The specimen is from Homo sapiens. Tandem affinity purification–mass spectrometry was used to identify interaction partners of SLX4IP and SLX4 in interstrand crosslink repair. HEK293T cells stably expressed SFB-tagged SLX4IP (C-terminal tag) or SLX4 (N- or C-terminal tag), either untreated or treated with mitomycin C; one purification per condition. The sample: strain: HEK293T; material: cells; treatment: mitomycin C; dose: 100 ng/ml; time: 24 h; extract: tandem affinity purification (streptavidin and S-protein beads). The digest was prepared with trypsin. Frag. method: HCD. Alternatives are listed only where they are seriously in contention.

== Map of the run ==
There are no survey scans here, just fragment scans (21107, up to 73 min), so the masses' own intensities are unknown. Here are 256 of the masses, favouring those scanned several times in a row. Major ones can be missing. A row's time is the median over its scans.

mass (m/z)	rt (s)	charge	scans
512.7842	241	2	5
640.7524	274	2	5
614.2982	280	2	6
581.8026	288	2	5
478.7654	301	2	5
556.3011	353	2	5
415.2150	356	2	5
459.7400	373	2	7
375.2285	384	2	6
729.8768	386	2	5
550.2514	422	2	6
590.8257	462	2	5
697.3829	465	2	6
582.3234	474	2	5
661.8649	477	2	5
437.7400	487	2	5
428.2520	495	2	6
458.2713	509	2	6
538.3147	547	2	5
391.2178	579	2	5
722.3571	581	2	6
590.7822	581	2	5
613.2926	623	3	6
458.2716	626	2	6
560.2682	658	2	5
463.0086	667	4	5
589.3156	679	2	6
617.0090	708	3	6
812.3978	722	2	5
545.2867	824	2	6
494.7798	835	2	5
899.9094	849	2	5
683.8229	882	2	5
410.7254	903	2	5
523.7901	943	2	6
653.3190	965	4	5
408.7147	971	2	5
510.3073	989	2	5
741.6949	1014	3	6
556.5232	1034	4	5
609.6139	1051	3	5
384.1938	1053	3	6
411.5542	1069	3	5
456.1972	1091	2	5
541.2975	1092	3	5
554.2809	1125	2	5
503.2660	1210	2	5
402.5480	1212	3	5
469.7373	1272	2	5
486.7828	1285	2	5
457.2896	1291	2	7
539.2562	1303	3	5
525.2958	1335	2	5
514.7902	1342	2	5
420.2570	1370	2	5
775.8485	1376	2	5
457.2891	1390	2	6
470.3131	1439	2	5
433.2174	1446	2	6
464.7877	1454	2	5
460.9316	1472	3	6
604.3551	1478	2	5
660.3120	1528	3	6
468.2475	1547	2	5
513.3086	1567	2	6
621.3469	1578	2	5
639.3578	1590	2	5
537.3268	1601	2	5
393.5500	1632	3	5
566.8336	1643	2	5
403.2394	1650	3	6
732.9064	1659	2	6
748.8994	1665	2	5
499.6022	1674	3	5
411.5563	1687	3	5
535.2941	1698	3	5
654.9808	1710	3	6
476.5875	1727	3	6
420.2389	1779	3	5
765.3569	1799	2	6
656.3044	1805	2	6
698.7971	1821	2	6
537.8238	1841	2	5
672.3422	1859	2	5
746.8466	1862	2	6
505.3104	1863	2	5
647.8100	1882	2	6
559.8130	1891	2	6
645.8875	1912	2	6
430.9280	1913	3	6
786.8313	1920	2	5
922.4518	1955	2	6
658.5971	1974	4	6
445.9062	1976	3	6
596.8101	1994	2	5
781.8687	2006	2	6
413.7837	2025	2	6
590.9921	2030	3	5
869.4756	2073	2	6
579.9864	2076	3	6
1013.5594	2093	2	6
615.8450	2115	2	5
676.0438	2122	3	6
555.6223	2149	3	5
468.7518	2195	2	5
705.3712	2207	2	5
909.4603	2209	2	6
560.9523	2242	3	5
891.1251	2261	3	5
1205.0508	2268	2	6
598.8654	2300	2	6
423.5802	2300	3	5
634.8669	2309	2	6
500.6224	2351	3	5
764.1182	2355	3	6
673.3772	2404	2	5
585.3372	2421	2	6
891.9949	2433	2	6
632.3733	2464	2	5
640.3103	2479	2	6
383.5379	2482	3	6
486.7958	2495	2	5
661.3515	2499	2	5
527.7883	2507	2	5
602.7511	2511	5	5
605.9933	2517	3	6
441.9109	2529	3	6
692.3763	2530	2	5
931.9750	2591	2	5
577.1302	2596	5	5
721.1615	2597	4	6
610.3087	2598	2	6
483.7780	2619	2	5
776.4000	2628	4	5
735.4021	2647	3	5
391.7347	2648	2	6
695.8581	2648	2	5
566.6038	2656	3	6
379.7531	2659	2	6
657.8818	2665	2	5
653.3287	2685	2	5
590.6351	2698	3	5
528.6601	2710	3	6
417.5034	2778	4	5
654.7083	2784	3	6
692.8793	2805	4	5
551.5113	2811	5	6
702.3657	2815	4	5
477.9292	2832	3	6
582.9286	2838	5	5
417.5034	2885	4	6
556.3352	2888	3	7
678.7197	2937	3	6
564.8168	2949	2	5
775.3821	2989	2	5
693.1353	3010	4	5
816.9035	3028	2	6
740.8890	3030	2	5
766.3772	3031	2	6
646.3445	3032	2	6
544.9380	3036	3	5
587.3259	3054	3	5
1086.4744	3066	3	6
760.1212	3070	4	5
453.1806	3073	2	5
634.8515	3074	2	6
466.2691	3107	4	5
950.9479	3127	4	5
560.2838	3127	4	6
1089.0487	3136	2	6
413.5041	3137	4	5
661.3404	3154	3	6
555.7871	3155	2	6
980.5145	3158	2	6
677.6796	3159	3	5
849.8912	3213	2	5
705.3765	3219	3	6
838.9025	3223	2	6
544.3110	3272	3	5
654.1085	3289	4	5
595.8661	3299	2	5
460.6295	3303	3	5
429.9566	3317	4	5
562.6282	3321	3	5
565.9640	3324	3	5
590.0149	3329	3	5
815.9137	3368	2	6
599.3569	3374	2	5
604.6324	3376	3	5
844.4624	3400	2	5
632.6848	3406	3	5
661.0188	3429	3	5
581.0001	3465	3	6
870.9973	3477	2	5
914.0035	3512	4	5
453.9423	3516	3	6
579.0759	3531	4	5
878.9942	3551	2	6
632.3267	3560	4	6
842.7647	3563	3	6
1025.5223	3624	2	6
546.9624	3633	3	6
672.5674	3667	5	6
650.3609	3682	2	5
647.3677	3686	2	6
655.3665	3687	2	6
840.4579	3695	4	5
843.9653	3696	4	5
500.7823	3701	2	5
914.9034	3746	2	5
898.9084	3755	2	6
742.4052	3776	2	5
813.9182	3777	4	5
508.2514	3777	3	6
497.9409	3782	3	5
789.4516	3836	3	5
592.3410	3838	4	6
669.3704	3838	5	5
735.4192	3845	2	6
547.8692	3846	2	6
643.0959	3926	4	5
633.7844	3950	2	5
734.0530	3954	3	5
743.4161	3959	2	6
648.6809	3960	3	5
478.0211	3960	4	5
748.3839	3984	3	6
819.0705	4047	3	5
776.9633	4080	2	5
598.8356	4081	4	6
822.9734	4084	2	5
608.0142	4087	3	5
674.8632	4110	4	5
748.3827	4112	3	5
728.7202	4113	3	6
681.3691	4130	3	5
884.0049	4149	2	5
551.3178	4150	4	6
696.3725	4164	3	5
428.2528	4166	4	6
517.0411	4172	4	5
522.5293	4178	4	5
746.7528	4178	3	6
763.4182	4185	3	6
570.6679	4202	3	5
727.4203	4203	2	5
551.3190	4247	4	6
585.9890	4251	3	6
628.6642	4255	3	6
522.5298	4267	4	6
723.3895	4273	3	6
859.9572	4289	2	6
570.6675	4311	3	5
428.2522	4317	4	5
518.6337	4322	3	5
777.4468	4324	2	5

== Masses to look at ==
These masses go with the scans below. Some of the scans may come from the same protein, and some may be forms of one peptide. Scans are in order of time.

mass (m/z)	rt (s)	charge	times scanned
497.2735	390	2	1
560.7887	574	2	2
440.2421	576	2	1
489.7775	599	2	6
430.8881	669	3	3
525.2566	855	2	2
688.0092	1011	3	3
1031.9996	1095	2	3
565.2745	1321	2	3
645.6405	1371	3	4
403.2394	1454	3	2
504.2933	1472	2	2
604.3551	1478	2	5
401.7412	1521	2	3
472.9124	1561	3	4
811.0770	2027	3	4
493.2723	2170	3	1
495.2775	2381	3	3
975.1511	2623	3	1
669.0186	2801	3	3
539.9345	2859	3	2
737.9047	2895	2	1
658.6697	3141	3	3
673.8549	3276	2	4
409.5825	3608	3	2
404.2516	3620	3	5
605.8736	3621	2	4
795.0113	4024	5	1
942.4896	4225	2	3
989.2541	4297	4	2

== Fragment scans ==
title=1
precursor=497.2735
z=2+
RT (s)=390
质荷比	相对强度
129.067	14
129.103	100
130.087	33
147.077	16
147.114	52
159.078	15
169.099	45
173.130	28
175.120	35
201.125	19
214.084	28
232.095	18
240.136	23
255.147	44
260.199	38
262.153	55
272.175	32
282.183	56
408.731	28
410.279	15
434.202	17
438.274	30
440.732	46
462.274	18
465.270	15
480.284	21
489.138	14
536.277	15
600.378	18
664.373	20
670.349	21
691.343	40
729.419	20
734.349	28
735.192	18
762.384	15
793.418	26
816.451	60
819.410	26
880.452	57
Match: ISEKM(ox)EIK (99%)
From: DNA repair endonuclease XPF (ERCC4, Q92889)
Labelled peaks:
- y1-18, 129.103
- y7-64, 816.451
- y7, 880.452
- y1, 147.114
- y7(2+), 440.732
- y2, 260.199
- y1-17, 130.087
- y7-64(2+), 408.731
- b6, 734.349
- a2, 173.130
- y6, 793.418
- b6-64, 670.349
- y6-64, 729.419
- y5, 664.373
- b2, 201.125
- y5-64, 600.378
- precursor-64(2+), 465.270
- y4, 536.277

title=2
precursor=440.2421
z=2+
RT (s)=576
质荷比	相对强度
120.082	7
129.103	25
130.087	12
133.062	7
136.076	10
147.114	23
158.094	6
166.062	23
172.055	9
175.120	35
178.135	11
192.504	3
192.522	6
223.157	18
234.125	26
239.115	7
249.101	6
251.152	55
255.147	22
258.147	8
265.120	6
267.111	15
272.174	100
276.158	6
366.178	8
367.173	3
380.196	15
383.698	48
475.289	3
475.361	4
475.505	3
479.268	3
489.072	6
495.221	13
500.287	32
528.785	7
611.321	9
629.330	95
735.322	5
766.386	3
Match: LHEVEPR (99%)
From: DNA repair endonuclease XPF (ERCC4, Q92889)
Labelled peaks:
- y2, 272.174
- y5, 629.330
- b2, 251.152
- y6(2+), 383.698
- y1, 175.120
- y4, 500.287
- y2-17, 255.147
- a2, 223.157
- b3, 380.196
- internal HE, 267.111
- internal HEVE, 495.221
- y5-18, 611.321
- internal HEV, 366.178
- internal HE-28, 239.115
- y1-17, 158.094
- internal HE-18, 249.101
- b4, 479.268
- y6, 766.386

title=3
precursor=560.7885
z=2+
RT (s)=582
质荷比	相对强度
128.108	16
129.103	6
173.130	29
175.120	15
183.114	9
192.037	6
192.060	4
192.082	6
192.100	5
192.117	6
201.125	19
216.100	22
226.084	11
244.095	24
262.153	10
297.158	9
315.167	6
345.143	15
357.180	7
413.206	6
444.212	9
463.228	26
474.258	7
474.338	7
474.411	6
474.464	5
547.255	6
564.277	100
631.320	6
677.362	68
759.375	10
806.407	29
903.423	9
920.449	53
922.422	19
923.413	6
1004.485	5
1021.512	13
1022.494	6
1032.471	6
Match: VTNEITSNSR (99%)
From: DNA repair endonuclease XPF (ERCC4, Q92889)
Labelled peaks:
- y5, 564.277
- y6, 677.362
- y8, 920.449
- y7, 806.407
- a2, 173.130
- y4, 463.228
- internal NE, 244.095
- internal TN, 216.100
- b2, 201.125
- y1, 175.120
- internal TNE, 345.143
- internal NE-18, 226.084
- y2, 262.153
- b3-18, 297.158
- b4, 444.212
- y8-17, 903.423
- b2-18, 183.114
- internal NEI, 357.180
- y5-17, 547.255
- b3, 315.167

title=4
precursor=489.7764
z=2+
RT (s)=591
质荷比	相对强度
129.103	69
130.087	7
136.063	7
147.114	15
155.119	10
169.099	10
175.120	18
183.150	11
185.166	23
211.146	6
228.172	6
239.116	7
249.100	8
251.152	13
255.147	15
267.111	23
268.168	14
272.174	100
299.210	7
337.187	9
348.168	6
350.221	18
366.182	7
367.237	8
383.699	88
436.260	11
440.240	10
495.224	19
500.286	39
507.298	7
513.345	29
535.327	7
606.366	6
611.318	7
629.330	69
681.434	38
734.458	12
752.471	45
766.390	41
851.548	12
Relative to scan 2, the neutral mass is about 99.07 Da heavier. Shared peaks include that scan's y1, y2, y4, y5, y6 and y6(2+). Moved by the same mass: that scan's b2 to 350.221 (b3 here).
Match: VLHEVEPR (99%)
From: DNA repair endonuclease XPF (ERCC4, Q92889)
Labelled peaks:
- y2, 272.174
- y6(2+), 383.699
- y5, 629.330
- y6, 766.390
- y4, 500.286
- a2, 185.166
- internal HE, 267.111
- internal HEVE, 495.224
- y1, 175.120
- b3, 350.221
- y2-17, 255.147
- internal LH, 251.152
- y7(2+), 440.240
- internal HE-18, 249.100
- internal HEV, 366.182
- internal HE-28, 239.116
- y5-18, 611.318
- internal HEV-18, 348.168

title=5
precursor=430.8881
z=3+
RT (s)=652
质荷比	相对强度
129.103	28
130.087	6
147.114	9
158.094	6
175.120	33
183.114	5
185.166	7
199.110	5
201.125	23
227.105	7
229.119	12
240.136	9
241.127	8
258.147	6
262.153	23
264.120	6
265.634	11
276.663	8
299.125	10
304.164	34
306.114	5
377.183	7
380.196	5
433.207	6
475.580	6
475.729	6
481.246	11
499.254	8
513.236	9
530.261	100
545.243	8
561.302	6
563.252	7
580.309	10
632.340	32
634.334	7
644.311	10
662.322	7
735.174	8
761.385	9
Match: EKASM(ox)VVPEER (99%)
From: DNA repair endonuclease XPF (ERCC4, Q92889)
Labelled peaks:
- y4, 530.261
- y2, 304.164
- y1, 175.120
- y4(2+), 265.634
- b6-18, 644.311
- b2-18, 240.136
- b7, 761.385
- y4-17, 513.236
- b5-18, 545.243
- b5-64, 499.254
- b6, 662.322
- b5, 563.252
- internal PE, 227.105
- y1-17, 158.094
- y3, 433.207
- b2, 258.147
- internal PE-28, 199.110
- internal ASM(ox), 306.114

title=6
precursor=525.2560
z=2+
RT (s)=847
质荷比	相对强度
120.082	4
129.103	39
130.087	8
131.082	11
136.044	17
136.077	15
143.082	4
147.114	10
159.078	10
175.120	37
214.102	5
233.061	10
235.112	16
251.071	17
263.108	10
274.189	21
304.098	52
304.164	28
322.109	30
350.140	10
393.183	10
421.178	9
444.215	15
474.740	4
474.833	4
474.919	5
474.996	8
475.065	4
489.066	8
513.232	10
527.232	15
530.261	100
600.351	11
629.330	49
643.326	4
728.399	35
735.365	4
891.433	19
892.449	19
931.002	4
Relative to scan 5, the neutral mass is about 241.15 Da lighter. The peaks in common include scan 5's y1, y2 and y4. Shifted by that mass: that scan's b5 to 322.109 (b3 here), b6 to 421.178 (b4 here).
Match: ASM(diox)VVPEER (90%)
From: DNA repair endonuclease XPF (ERCC4, Q92889)
Labelled peaks:
- y4, 530.261
- b3-18, 304.098
- y5, 629.330
- y1, 175.120
- y6, 728.399
- b3, 322.109
- y2, 304.164
- y7, 891.433
- internal SM(diox), 251.071
- internal M(diox)V-28, 235.112
- a2, 131.082
- internal SM(diox)V, 350.140
- b2, 159.078
- y4-17, 513.232
- internal SM(diox)-18, 233.061
- internal M(diox)V, 263.108
- a4, 393.183
- b4, 421.178

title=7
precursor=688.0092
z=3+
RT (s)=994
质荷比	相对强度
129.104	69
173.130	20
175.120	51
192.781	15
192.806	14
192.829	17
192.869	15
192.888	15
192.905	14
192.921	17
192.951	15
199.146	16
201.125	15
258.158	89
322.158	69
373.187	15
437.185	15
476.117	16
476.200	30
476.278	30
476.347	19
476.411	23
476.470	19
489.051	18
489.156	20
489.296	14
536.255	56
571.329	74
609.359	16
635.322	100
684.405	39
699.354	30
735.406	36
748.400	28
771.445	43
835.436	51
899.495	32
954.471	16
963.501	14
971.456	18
Match: KAGGQEQNGTQQSIVVDM(ox)R (99%)
From: DNA repair endonuclease XPF (ERCC4, Q92889)
Labelled peaks:
- y5, 635.322
- y2-64, 258.158
- y5-64, 571.329
- y2, 322.158
- y4, 536.255
- y7, 835.436
- y1, 175.120
- y7-64, 771.445
- y6-64, 684.405
- b7, 699.354
- y6, 748.400
- b10, 971.456
- y3, 437.185
- y3-64, 373.187
- y8, 963.501

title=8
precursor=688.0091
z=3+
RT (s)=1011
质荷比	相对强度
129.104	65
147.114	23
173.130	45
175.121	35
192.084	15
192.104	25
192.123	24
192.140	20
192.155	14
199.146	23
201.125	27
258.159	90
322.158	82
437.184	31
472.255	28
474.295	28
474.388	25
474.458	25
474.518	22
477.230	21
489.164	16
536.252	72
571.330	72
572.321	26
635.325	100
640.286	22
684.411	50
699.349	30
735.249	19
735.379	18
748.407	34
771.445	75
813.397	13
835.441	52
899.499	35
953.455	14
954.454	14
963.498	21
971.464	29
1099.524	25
The same precursor as scan 7 and at about the same time. Recurring here: scan 7's y1, y2, y3, y4, y5, y6, y7 and y8.
Match: KAGGQEQNGTQQSIVVDM(ox)R (99%)
From: DNA repair endonuclease XPF (ERCC4, Q92889)
Labelled peaks:
- y5, 635.325
- y2-64, 258.159
- y2, 322.158
- y7-64, 771.445
- y4, 536.252
- y7, 835.441
- y6-64, 684.411
- y1, 175.121
- y8-64, 899.499
- y6, 748.407
- y3, 437.184
- b7, 699.349
- b10, 971.464
- y4-64, 472.255
- b11, 1099.524
- y8, 963.498
- b10-18(2+), 477.230
- b10-18+i, 954.454
- b10-18, 953.455
- b8, 813.397

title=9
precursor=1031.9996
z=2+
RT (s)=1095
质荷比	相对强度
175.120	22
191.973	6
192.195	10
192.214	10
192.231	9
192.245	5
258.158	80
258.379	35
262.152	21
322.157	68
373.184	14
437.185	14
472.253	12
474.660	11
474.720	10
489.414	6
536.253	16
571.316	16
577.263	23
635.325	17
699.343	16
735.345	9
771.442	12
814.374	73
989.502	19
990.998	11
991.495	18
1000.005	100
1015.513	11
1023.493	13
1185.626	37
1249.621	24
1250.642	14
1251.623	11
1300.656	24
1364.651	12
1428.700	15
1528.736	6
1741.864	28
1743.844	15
Compared with scan 7, the neutral mass is about 0.98 Da heavier. Shared peaks include that scan's b7, y1, y2, y3, y4 and y5.
Match: KAGGQEQN(deam)GTQQSIVVDM(ox)R (90%)
From: DNA repair endonuclease XPF (ERCC4, Q92889)
Labelled peaks:
- precursor-64(2+), 1000.005
- y2-64, 258.158
- b8, 814.374
- y2, 322.157
- y11-64, 1185.626
- b17, 1741.864
- y12-64, 1300.656
- y11, 1249.621
- y1, 175.120
- y5, 635.325
- b7, 699.343
- y4, 536.253
- b14, 1428.700
- y3-64, 373.184
- y3, 437.185
- precursor-17(2+), 1023.493
- y7-64, 771.442
- y4-64, 472.253
- y12, 1364.651

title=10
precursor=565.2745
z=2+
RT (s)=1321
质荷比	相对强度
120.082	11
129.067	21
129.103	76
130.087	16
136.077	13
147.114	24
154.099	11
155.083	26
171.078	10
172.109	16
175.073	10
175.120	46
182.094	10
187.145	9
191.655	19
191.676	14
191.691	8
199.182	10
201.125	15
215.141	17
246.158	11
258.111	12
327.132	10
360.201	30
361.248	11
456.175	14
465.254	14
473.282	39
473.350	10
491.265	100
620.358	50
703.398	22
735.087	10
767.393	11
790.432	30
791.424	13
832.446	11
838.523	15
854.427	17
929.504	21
Match: SSTSM(ox)FINAR (99%)
From: DNA repair endonuclease XPF (ERCC4, Q92889)
Labelled peaks:
- y5, 620.358
- y1, 175.120
- y4, 473.282
- y3, 360.201
- y7-64, 790.432
- y6-64, 703.398
- y7, 854.427
- b3-18, 258.111
- immonium F, 120.082
- y2, 246.158
- y6, 767.393
- b2, 175.073

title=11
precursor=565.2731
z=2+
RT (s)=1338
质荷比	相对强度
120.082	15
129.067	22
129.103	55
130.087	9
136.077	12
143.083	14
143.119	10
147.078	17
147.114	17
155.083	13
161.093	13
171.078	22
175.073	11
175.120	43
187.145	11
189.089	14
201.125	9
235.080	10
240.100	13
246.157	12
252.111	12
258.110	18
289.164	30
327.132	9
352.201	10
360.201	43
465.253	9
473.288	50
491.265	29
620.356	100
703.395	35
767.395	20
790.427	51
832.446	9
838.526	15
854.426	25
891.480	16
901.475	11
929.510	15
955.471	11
Same precursor as scan 10 and at about the same time. Shared peaks include that scan's b2, y1, y2, y3, y4, y5, y6 and y7.
Match: SSTSM(ox)FINAR (99%)
From: DNA repair endonuclease XPF (ERCC4, Q92889)
Labelled peaks:
- y5, 620.356
- y7-64, 790.427
- y4, 473.288
- y3, 360.201
- y1, 175.120
- y6-64, 703.395
- y7, 854.426
- internal ST-18, 171.078
- y6, 767.395
- b3-18, 258.110
- a2, 147.078
- y8-64, 891.480
- immonium F, 120.082
- internal ST, 189.089
- internal ST-28, 161.093
- y2, 246.157
- b2, 175.073
- y8, 955.471

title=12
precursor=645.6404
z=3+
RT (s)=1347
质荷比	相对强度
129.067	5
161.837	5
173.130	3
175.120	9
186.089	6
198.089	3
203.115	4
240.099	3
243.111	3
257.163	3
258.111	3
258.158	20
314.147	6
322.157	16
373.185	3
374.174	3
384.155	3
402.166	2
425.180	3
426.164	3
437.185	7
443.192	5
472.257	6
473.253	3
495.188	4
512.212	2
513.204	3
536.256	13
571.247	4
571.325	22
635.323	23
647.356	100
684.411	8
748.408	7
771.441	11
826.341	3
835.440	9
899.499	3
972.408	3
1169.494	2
Against scan 9, this peptide measures about 128.09 Da lighter. The peaks in common include that scan's y1, y2, y3, y4 and y5. Moved by the same mass: that scan's b7 to 571.247 (b6 here).
Match: AGGQEQN(deam)GTQQSIVVDM(ox)R (95%)
From: DNA repair endonuclease XPF (ERCC4, Q92889)
Labelled peaks:
- y5, 635.323
- y5-64, 571.325
- y2-64, 258.158
- y2, 322.157
- y4, 536.256
- y7-64, 771.441
- y1, 175.120
- y7, 835.440
- y6-64, 684.411
- y6, 748.408
- y3, 437.185
- b4, 314.147
- y4-64, 472.257
- b3, 186.089
- b5, 443.192
- b2, 129.067
- b6, 571.247
- y3-64, 373.185
- internal GGQ, 243.111
- y8-18(2+), 473.253
- b5-17, 426.164
- b9-18, 826.341
- y8-64, 899.499
- b10, 972.408
- b5-18, 425.180
- b12-18, 1169.494
- internal QN(deam)GT, 402.166

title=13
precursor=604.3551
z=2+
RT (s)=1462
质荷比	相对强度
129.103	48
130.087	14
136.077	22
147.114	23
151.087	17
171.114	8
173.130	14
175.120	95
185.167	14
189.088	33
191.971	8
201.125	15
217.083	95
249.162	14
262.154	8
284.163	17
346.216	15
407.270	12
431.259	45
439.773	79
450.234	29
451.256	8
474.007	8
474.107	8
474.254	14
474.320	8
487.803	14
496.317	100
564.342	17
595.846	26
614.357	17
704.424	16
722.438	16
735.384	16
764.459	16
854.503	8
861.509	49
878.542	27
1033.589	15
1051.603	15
Match: SELPSLIHRR (90%)
From: DNA repair endonuclease XPF (ERCC4, Q92889)
Labelled peaks:
- y8(2+), 496.317
- y1, 175.120
- b2, 217.083
- y7(2+), 439.773
- y7-17, 861.509
- y7-17(2+), 431.259
- a2, 189.088
- y7, 878.542
- precursor-17(2+), 595.846
- y4-17, 564.342
- y6-17, 764.459
- internal PSLIHR, 704.424
- internal SL, 201.125
- b9, 1033.589
- y8-17(2+), 487.803
- internal SL-28, 173.130
- y3-17, 451.256

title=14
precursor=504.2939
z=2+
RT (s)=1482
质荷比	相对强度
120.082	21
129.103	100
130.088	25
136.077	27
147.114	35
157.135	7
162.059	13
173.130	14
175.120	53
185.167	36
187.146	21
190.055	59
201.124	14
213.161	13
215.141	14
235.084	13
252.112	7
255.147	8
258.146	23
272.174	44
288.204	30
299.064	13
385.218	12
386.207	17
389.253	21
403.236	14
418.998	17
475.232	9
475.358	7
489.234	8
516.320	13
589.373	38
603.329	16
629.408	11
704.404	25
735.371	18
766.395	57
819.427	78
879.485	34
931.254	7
Match: KLYLW(diox)PR (85%)
From: DNA repair endonuclease XPF (ERCC4, Q92889)
Labelled peaks:
- y5, 766.395
- y1, 175.120
- y2, 272.174
- y6, 879.485
- immonium Y, 136.077
- y4, 603.329
- y2-17, 255.147

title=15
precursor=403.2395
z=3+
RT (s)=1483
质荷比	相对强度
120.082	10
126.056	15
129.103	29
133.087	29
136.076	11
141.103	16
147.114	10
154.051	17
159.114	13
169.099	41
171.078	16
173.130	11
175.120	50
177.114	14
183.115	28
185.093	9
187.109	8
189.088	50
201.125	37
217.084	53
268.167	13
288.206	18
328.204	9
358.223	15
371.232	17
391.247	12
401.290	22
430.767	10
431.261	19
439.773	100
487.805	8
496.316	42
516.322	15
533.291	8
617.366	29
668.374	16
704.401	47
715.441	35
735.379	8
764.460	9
Same neutral mass as scan 13, in a different charge state and at about the same time. Recurring here: that scan's b2, y1, y7(2+) and y8(2+).
Match: SELPSLIHRR (90%)
From: DNA repair endonuclease XPF (ERCC4, Q92889)
Labelled peaks:
- y7(2+), 439.773
- b2, 217.084
- a2, 189.088
- y1, 175.120
- y8(2+), 496.316
- y7-17(2+), 431.261
- y6(2+), 391.247
- y7-18(2+), 430.767
- y6-17, 764.460
- y8-17(2+), 487.805

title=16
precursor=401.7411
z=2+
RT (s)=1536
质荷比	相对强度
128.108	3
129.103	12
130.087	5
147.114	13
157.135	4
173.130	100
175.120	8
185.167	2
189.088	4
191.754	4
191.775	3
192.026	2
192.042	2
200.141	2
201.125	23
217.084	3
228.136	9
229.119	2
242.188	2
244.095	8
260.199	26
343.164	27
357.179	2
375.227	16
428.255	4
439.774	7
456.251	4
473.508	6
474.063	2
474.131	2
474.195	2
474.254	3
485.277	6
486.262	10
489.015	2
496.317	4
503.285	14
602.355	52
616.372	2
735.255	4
Match: SLVQDLK (99%)
From: DNA repair endonuclease XPF (ERCC4, Q92889) (or a close relative)
Labelled peaks:
- a2, 173.130
- y5, 602.355
- internal VQD, 343.164
- y2, 260.199
- b2, 201.125
- y3, 375.227
- y4, 503.285
- y1, 147.114
- y1-18, 129.103
- y4-17, 486.262
- internal VQ, 228.136
- internal QD, 244.095
- y4-18, 485.277
- y1-17, 130.087
- b4, 428.255
- internal LVQD, 456.251
- y2-18, 242.188
- internal QDL, 357.179
- internal DL, 229.119
- internal VQ-28, 200.141

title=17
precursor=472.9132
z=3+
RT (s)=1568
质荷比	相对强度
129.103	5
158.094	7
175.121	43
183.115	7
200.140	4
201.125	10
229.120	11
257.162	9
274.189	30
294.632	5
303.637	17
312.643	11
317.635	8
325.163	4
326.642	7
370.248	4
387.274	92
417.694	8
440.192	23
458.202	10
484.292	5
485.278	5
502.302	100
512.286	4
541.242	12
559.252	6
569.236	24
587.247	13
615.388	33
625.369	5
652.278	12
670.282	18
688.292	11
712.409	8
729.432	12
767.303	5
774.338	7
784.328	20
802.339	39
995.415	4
Match: EGRDETNLDLVR (99%)
From: DNA repair endonuclease XPF (ERCC4, Q92889)
Labelled peaks:
- y4, 502.302
- y3, 387.274
- y1, 175.121
- b7, 802.339
- y5, 615.388
- y2, 274.189
- b5-18, 569.236
- b4-18, 440.192
- b7-18, 784.328
- b6-18, 670.282
- b5, 587.247
- y6, 729.432
- internal LD, 229.120
- b6, 688.292
- b4, 458.202
- internal LD-28, 201.125
- y2-17, 257.162
- y6-17, 712.409
- y1-17, 158.094
- a5, 559.252
- y4-17, 485.278
- y4-18, 484.292
- b3-18, 325.163
- y3-17, 370.248

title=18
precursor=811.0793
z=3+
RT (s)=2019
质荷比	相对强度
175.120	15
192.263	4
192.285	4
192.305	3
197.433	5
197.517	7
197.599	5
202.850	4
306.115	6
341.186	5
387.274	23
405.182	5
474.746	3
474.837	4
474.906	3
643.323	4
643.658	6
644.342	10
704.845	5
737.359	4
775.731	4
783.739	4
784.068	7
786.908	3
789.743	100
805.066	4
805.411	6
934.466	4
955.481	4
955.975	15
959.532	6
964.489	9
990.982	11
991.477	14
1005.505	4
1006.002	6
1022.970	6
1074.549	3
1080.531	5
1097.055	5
Match: ASM(ox)VVPEEREGRDETNLDLVR (90%)
From: DNA repair endonuclease XPF (ERCC4, Q92889)
Labelled peaks:
- precursor-64(3+), 789.743
- y3, 387.274
- y16-17(2+), 955.975
- y1, 175.120
- y11(2+), 644.342
- y16(2+), 964.489
- y8, 959.532
- b18(2+), 1022.970
- y17-17(2+)+i, 1006.002
- b3, 306.115
- b4-64, 341.186
- b4, 405.182
- y16-18(2+), 955.481
- y17-17(2+), 1005.505
- precursor-18(3+), 805.066
- y9, 1074.549
- y13(2+), 786.908

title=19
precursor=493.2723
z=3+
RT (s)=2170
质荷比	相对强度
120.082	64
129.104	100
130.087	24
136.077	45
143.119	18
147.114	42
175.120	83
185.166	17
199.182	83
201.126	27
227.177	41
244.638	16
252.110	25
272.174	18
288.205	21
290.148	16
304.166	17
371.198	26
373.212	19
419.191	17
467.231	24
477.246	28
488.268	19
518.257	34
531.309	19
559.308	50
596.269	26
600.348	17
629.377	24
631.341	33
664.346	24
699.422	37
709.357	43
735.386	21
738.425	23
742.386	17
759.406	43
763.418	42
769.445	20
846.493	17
Match: RIAM(ox)APLLEYER (99%)
From: DNA repair endonuclease XPF (ERCC4, Q92889)
Labelled peaks:
- y1, 175.120
- b5, 559.308
- immonium Y, 136.077
- y5, 709.357
- y4, 596.269
- y3, 467.231
- b7, 769.445
- b4, 488.268
- a5, 531.309
- y2, 304.166
- b4(2+), 244.638
Further peaks fit a co-eluting peptide: LLQLVEDR/2 at m/z 493.29, with b2 227.177, y2 290.148, y3 419.191, y4 518.257, y5 631.341, y6 759.406

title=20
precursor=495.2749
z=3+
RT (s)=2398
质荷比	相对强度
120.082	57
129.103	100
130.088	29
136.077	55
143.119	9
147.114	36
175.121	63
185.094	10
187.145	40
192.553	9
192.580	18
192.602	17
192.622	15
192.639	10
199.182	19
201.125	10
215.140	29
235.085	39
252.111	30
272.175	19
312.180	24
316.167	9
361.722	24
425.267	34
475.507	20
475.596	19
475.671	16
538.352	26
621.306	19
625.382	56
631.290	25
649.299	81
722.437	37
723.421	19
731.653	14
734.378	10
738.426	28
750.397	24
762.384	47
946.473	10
Match: EFRSELPSLIHR (99%)
From: DNA repair endonuclease XPF (ERCC4, Q92889)
Labelled peaks:
- b5, 649.299
- y1, 175.121
- immonium F, 120.082
- y5, 625.382
- b6, 762.384
- y6, 722.437
- y3, 425.267
- y4, 538.352
- b5-18, 631.290
- y6(2+), 361.722
- y2, 312.180
- a5, 621.306
- internal SL, 201.125
- internal PS, 185.094
- b8, 946.473

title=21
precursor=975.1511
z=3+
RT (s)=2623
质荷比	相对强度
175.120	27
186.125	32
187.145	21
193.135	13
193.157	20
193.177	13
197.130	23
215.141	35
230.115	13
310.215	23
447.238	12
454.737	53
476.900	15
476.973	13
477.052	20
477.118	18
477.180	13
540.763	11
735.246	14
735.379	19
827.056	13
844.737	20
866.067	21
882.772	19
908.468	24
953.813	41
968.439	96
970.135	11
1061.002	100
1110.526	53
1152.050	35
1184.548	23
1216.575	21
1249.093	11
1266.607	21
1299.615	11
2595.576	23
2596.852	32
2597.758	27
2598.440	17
Match: LTLTQM(ox)VGKPEELEEEGDVEEGYRR (90%)
From: DNA repair endonuclease XPF (ERCC4, Q92889)
Labelled peaks:
- y18(2+), 1061.002
- y16(2+), 968.439
- y19(2+), 1110.526
- y7(2+), 454.737
- precursor-64(3+), 953.813
- b2, 215.141
- internal GK, 186.125
- y1, 175.120
- y7, 908.468
- b2-18, 197.130
- b3-18, 310.215
- a2, 187.145
- y22(3+), 866.067
- internal TQ, 230.115
- y9(2+), 540.763

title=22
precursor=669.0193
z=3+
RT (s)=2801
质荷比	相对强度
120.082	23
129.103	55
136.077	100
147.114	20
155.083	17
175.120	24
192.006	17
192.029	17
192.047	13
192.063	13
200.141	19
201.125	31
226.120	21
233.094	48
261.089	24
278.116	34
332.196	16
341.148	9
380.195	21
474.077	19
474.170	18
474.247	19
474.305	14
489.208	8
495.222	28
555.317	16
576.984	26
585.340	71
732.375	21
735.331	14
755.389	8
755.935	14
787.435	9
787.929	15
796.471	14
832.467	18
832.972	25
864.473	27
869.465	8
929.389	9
Match: YNPGPQDFLLKM(ox)PGVNAK (90%)
From: DNA repair endonuclease XPF (ERCC4, Q92889)
Labelled peaks:
- immonium Y, 136.077
- y6, 585.340
- y1-18, 129.103
- b2, 278.116
- y2-17, 201.125
- internal PGPQD, 495.222
- y16(2+), 864.473
- y16-64(2+)+i, 832.972
- b2-17, 261.089
- immonium F, 120.082
- internal PQ, 226.120
- internal PGPQ, 380.195
- y7, 732.375
- y1, 147.114
- y2-18, 200.141
- y16-64(2+), 832.467
- internal PG, 155.083
- y3, 332.196
- y8-64, 796.471
- internal PQD, 341.148
- y14(2+), 787.435

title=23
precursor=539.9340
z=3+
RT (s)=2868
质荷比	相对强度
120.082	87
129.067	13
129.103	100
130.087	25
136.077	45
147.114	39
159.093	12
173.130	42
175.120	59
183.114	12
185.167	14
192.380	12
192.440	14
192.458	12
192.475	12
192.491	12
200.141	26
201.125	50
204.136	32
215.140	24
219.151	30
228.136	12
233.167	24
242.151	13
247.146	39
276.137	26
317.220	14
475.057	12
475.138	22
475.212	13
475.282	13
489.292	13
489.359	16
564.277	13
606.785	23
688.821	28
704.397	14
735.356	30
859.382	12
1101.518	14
Match: GALFQEISSNDISSK, carrying a sodium ion in place of a proton (+21.982 Da) at an undetermined site (40%)
From: DNA repair endonuclease XPF (ERCC4, Q92889), if the peptide is right
Labelled peaks:
- y1-18, 129.103
- immonium F, 120.082
- y1, 147.114
- y12(2+), 688.821
- y1-17, 130.087
- y10, 1101.518
- b3, 242.151
- b2, 129.067
- y8, 859.382

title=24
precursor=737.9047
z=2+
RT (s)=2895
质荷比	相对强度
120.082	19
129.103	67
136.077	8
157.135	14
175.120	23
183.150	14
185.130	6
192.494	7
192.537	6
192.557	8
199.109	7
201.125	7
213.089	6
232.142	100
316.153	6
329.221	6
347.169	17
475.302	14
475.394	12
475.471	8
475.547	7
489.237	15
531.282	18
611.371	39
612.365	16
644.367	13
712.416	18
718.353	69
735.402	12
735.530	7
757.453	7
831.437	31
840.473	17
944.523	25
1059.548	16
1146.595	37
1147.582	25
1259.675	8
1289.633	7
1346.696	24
Match: KSISDLIGSLNN(deam)GR (99%)
From: DNA repair endonuclease XPF (ERCC4, Q92889)
Labelled peaks:
- y2, 232.142
- y7, 718.353
- y11, 1146.595
- y8, 831.437
- y9, 944.523
- y13, 1346.696
- y1, 175.120
- b5, 531.282
- y3, 347.169
- y10, 1059.548
- b6, 644.367
- y12, 1259.675
- b7, 757.453
- b2-17, 199.109
- internal SI, 201.125
- b3, 329.221
- internal ISD, 316.153

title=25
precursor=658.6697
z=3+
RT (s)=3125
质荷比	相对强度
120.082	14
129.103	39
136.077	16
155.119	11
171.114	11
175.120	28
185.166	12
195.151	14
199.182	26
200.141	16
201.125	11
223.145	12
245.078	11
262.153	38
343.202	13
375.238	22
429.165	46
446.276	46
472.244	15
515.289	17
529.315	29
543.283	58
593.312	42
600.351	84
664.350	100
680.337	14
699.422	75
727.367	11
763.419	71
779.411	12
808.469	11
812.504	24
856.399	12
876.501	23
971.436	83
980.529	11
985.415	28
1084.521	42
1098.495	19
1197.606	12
Match: unidentified

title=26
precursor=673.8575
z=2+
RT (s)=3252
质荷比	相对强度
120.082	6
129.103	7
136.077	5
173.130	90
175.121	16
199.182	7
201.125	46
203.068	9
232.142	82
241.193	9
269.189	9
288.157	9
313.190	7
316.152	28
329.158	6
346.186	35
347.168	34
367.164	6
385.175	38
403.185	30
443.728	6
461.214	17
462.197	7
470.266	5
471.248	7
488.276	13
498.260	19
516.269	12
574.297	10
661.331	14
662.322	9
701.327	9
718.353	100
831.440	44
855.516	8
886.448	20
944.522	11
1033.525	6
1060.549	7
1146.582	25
Against scan 24, this peptide measures about 128.09 Da lighter. The peaks in common include that scan's y1, y2, y3, y7, y8, y9 and y11. Shifted by that mass: that scan's b3 to 201.125 (b2 here), b5 to 403.185 (b4 here), b6 to 516.269 (b5 here).
Match: SISDLIGSLNN(deam)GR (80%); or SISDLIGSLN(deam)NGR (15%)
From: DNA repair endonuclease XPF (ERCC4, Q92889)
Labelled peaks, assuming the first:
- y7, 718.353
- a2, 173.130
- y2, 232.142
- b2, 201.125
- y8, 831.440
- b4-18, 385.175
- y3, 347.168
- b4, 403.185
- internal ISD, 316.152
- y11, 1146.582
- b5-18, 498.260
- y4, 461.214
- y1, 175.121
- y6, 661.331
- a5, 488.276
- b5, 516.269
- y9, 944.522
- y5, 574.297
- b3, 288.157
- y7-17, 701.327
- internal SD, 203.068
- y3-18, 329.158

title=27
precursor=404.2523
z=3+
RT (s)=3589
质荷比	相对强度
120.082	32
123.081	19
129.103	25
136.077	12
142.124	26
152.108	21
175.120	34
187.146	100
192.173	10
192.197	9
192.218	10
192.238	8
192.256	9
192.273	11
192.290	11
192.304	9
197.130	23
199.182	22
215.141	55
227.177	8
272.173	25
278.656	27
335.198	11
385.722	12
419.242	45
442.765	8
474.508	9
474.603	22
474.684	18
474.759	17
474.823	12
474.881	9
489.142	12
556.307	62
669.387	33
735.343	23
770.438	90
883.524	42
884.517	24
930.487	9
Match: LTLLTLHFPR (99%)
From: DNA repair endonuclease XPF (ERCC4, Q92889)
Labelled peaks:
- a2, 187.146
- y6, 770.438
- y4, 556.307
- b2, 215.141
- y3, 419.242
- y7, 883.524
- y1, 175.120
- y5, 669.387
- immonium F, 120.082
- y4(2+), 278.656
- y2, 272.173
- b2-18, 197.130
- internal LL-28, 199.182
- y6(2+), 385.722
- y5(2+), 335.198
- internal LL, 227.177

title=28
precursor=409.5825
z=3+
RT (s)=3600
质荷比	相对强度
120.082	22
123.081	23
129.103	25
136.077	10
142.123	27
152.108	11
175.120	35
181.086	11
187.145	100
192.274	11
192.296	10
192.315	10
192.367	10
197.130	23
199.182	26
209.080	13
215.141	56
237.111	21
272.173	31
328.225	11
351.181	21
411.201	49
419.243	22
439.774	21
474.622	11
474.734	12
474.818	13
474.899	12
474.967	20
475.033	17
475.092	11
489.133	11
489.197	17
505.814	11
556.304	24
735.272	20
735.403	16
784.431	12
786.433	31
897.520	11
Match: not identified

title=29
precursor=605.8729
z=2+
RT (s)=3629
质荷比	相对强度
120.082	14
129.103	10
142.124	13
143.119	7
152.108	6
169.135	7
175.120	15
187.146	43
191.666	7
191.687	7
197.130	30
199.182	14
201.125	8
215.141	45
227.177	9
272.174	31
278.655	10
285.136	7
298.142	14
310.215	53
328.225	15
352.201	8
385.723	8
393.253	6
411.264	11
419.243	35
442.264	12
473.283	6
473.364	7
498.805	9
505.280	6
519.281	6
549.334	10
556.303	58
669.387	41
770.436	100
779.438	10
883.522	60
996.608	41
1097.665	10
Same neutral mass as scan 27, at another charge. The peaks in common include that scan's y1, y2, y3, y4, y5, y6, y6(2+) and y7.
Match: LTLLTLHFPR (99%)
From: DNA repair endonuclease XPF (ERCC4, Q92889)
Labelled peaks:
- y6, 770.436
- y7, 883.522
- y4, 556.303
- b3-18, 310.215
- b2, 215.141
- a2, 187.146
- y8, 996.608
- y5, 669.387
- y3, 419.243
- y2, 272.174
- b2-18, 197.130
- y1, 175.120
- b3, 328.225
- internal LL-28, 199.182
- immonium F, 120.082
- y7(2+), 442.264
- y9, 1097.665
- y9(2+), 549.334
- y8(2+), 498.805
- internal LL, 227.177
- y6(2+), 385.723
- internal TLH, 352.201
- internal HF, 285.136

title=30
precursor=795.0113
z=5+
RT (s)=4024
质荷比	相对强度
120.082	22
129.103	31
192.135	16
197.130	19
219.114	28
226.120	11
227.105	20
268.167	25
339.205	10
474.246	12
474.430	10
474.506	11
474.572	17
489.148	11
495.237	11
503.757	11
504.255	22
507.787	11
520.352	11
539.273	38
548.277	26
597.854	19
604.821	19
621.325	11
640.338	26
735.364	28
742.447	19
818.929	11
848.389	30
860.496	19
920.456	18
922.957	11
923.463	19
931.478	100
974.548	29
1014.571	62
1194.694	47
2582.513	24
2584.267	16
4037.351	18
Match: QSKPQPDAATALAITADSETLPESEKYNPGPQDFLLK (60%)
From: DNA repair endonuclease XPF (ERCC4, Q92889), if the peptide is right
Labelled peaks:
- y16(2+), 931.478
- y9, 1014.571
- b11-18(2+), 539.273
- y1-18, 129.103
- b13(2+), 640.338
- b11(2+), 548.277
- immonium F, 120.082
- internal PE, 227.105
- b12(2+), 604.821
- b9, 923.463
- y7, 860.496
- b10-18(2+), 503.757
- y16(3+), 621.325
- y4, 520.352
- internal PQ, 226.120
- y9(2+), 507.787
- y16-17(2+), 922.957

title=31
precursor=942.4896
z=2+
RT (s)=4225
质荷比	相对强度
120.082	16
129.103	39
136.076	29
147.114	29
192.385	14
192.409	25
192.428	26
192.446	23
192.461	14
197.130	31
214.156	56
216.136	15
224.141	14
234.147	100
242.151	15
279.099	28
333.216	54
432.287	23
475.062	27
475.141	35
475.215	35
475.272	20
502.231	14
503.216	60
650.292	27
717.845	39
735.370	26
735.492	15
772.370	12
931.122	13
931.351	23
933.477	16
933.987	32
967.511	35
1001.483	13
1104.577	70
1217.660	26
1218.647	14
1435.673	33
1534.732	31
Match: QLYDFIHTSFAEVVSK (99%)
From: DNA repair endonuclease XPF (ERCC4, Q92889)
Labelled peaks:
- y2, 234.147
- y10, 1104.577
- b4-17, 503.216
- a2, 214.156
- y3, 333.216
- y1-18, 129.103
- b12-18(2+), 717.845
- y9, 967.511
- b12-17, 1435.673
- precursor-18(2+)+i, 933.987
- b13-17, 1534.732
- y1, 147.114
- immonium Y, 136.076
- internal YD, 279.099
- b5-17, 650.292
- y11, 1217.660
- y4, 432.287
- immonium F, 120.082
- precursor-18(2+), 933.477
- b2, 242.151
- y2-18, 216.136
- b2-18, 224.141
- b4-18, 502.231
- b8-17, 1001.483

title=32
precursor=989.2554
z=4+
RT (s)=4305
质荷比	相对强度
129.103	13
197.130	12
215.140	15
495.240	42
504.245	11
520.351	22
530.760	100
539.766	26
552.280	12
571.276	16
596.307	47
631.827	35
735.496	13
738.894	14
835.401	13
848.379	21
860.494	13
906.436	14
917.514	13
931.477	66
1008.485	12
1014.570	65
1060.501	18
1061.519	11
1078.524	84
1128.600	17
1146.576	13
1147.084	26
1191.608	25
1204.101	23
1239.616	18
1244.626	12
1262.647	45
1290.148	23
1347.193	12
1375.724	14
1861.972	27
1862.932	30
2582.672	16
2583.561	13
Match: (pyro)-QSKPQPDAATALAITADSETLPESEKYNPGPQDFLLK (90%)
From: DNA repair endonuclease XPF (ERCC4, Q92889)
Labelled peaks:
- b11-18(2+), 530.760
- b11, 1078.524
- y16(2+), 931.477
- y9, 1014.570
- b12(2+), 596.307
- b13, 1262.647
- b10-18(2+), 495.240
- b13(2+), 631.827
- y20(2+)+i, 1147.084
- b11(2+), 539.766
- b12, 1191.608
- y23(2+), 1290.148
- y21(2+), 1204.101
- y4, 520.351
- b11-18, 1060.501
- y22(2+), 1239.616
- internal PESEK, 571.276
- internal IT, 215.140
- b15(2+), 738.894
- b9, 906.436
- b14, 1375.724
- b8, 835.401
- y20(2+), 1146.576
- y7, 860.494
- y8, 917.514
- y1-18, 129.103
- b5, 552.280
- b13-18, 1244.626
- internal IT-18, 197.130
- b10(2+), 504.245

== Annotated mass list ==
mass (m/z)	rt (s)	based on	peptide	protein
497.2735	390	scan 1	ISEKM(ox)EIK	ERCC4
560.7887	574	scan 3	VTNEITSNSR	ERCC4
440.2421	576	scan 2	LHEVEPR	ERCC4
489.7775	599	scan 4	VLHEVEPR	ERCC4
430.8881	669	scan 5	EKASM(ox)VVPEER	ERCC4
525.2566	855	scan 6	ASM(diox)VVPEER	ERCC4
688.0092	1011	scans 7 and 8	KAGGQEQNGTQQSIVVDM(ox)R	ERCC4
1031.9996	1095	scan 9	KAGGQEQN(deam)GTQQSIVVDM(ox)R	ERCC4
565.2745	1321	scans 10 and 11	SSTSM(ox)FINAR	ERCC4
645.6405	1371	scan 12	AGGQEQN(deam)GTQQSIVVDM(ox)R	ERCC4
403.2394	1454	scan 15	SELPSLIHRR	ERCC4
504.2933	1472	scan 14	KLYLW(diox)PR	ERCC4
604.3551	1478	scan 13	SELPSLIHRR	ERCC4
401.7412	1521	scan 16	SLVQDLK	ERCC4 (or a close relative)
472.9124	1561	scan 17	EGRDETNLDLVR	ERCC4
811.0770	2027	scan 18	ASM(ox)VVPEEREGRDETNLDLVR	ERCC4
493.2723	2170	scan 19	RIAM(ox)APLLEYER	ERCC4
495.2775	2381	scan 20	EFRSELPSLIHR	ERCC4
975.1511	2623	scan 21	LTLTQM(ox)VGKPEELEEEGDVEEGYRR	ERCC4
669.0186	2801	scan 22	YNPGPQDFLLKM(ox)PGVNAK	ERCC4
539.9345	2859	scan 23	GALFQEISSNDISSK plus a sodium ion in place of a proton (+21.982 Da), site not determined (only a guess)	ERCC4, if the peptide is right
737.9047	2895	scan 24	KSISDLIGSLNN(deam)GR	ERCC4
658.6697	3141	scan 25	unknown	-
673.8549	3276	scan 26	SISDLIGSLNN(deam)GR (site uncertain)	ERCC4
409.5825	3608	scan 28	unknown	-
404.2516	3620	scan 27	LTLLTLHFPR	ERCC4
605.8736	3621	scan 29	LTLLTLHFPR	ERCC4
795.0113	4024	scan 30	QSKPQPDAATALAITADSETLPESEKYNPGPQDFLLK (uncertain)	ERCC4, if the peptide is right
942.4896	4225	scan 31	QLYDFIHTSFAEVVSK	ERCC4
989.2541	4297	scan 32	(pyro)-QSKPQPDAATALAITADSETLPESEKYNPGPQDFLLK	ERCC4

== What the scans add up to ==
- Scans 1, 2, 3, 4, 5, 6, 7, 8, 9, 10, 11, 12, 13, 14, 15, 16, 17, 18, 19, 20, 21, 22, 24, 26, 27, 29, 31 and 32: 23 peptides of DNA repair endonuclease XPF (ERCC4, Q92889). These scans cover residues 9-20, 88-97, 189-195, 283-289, 331-340, 357-364, 492-516, 569-576, 636-658, 671-702, 727-740, 788-797, 818-861 and 896-911 of its 916 residues. 1 of the peptides could also come from a close relative. Scans 23 and 30 may belong here too.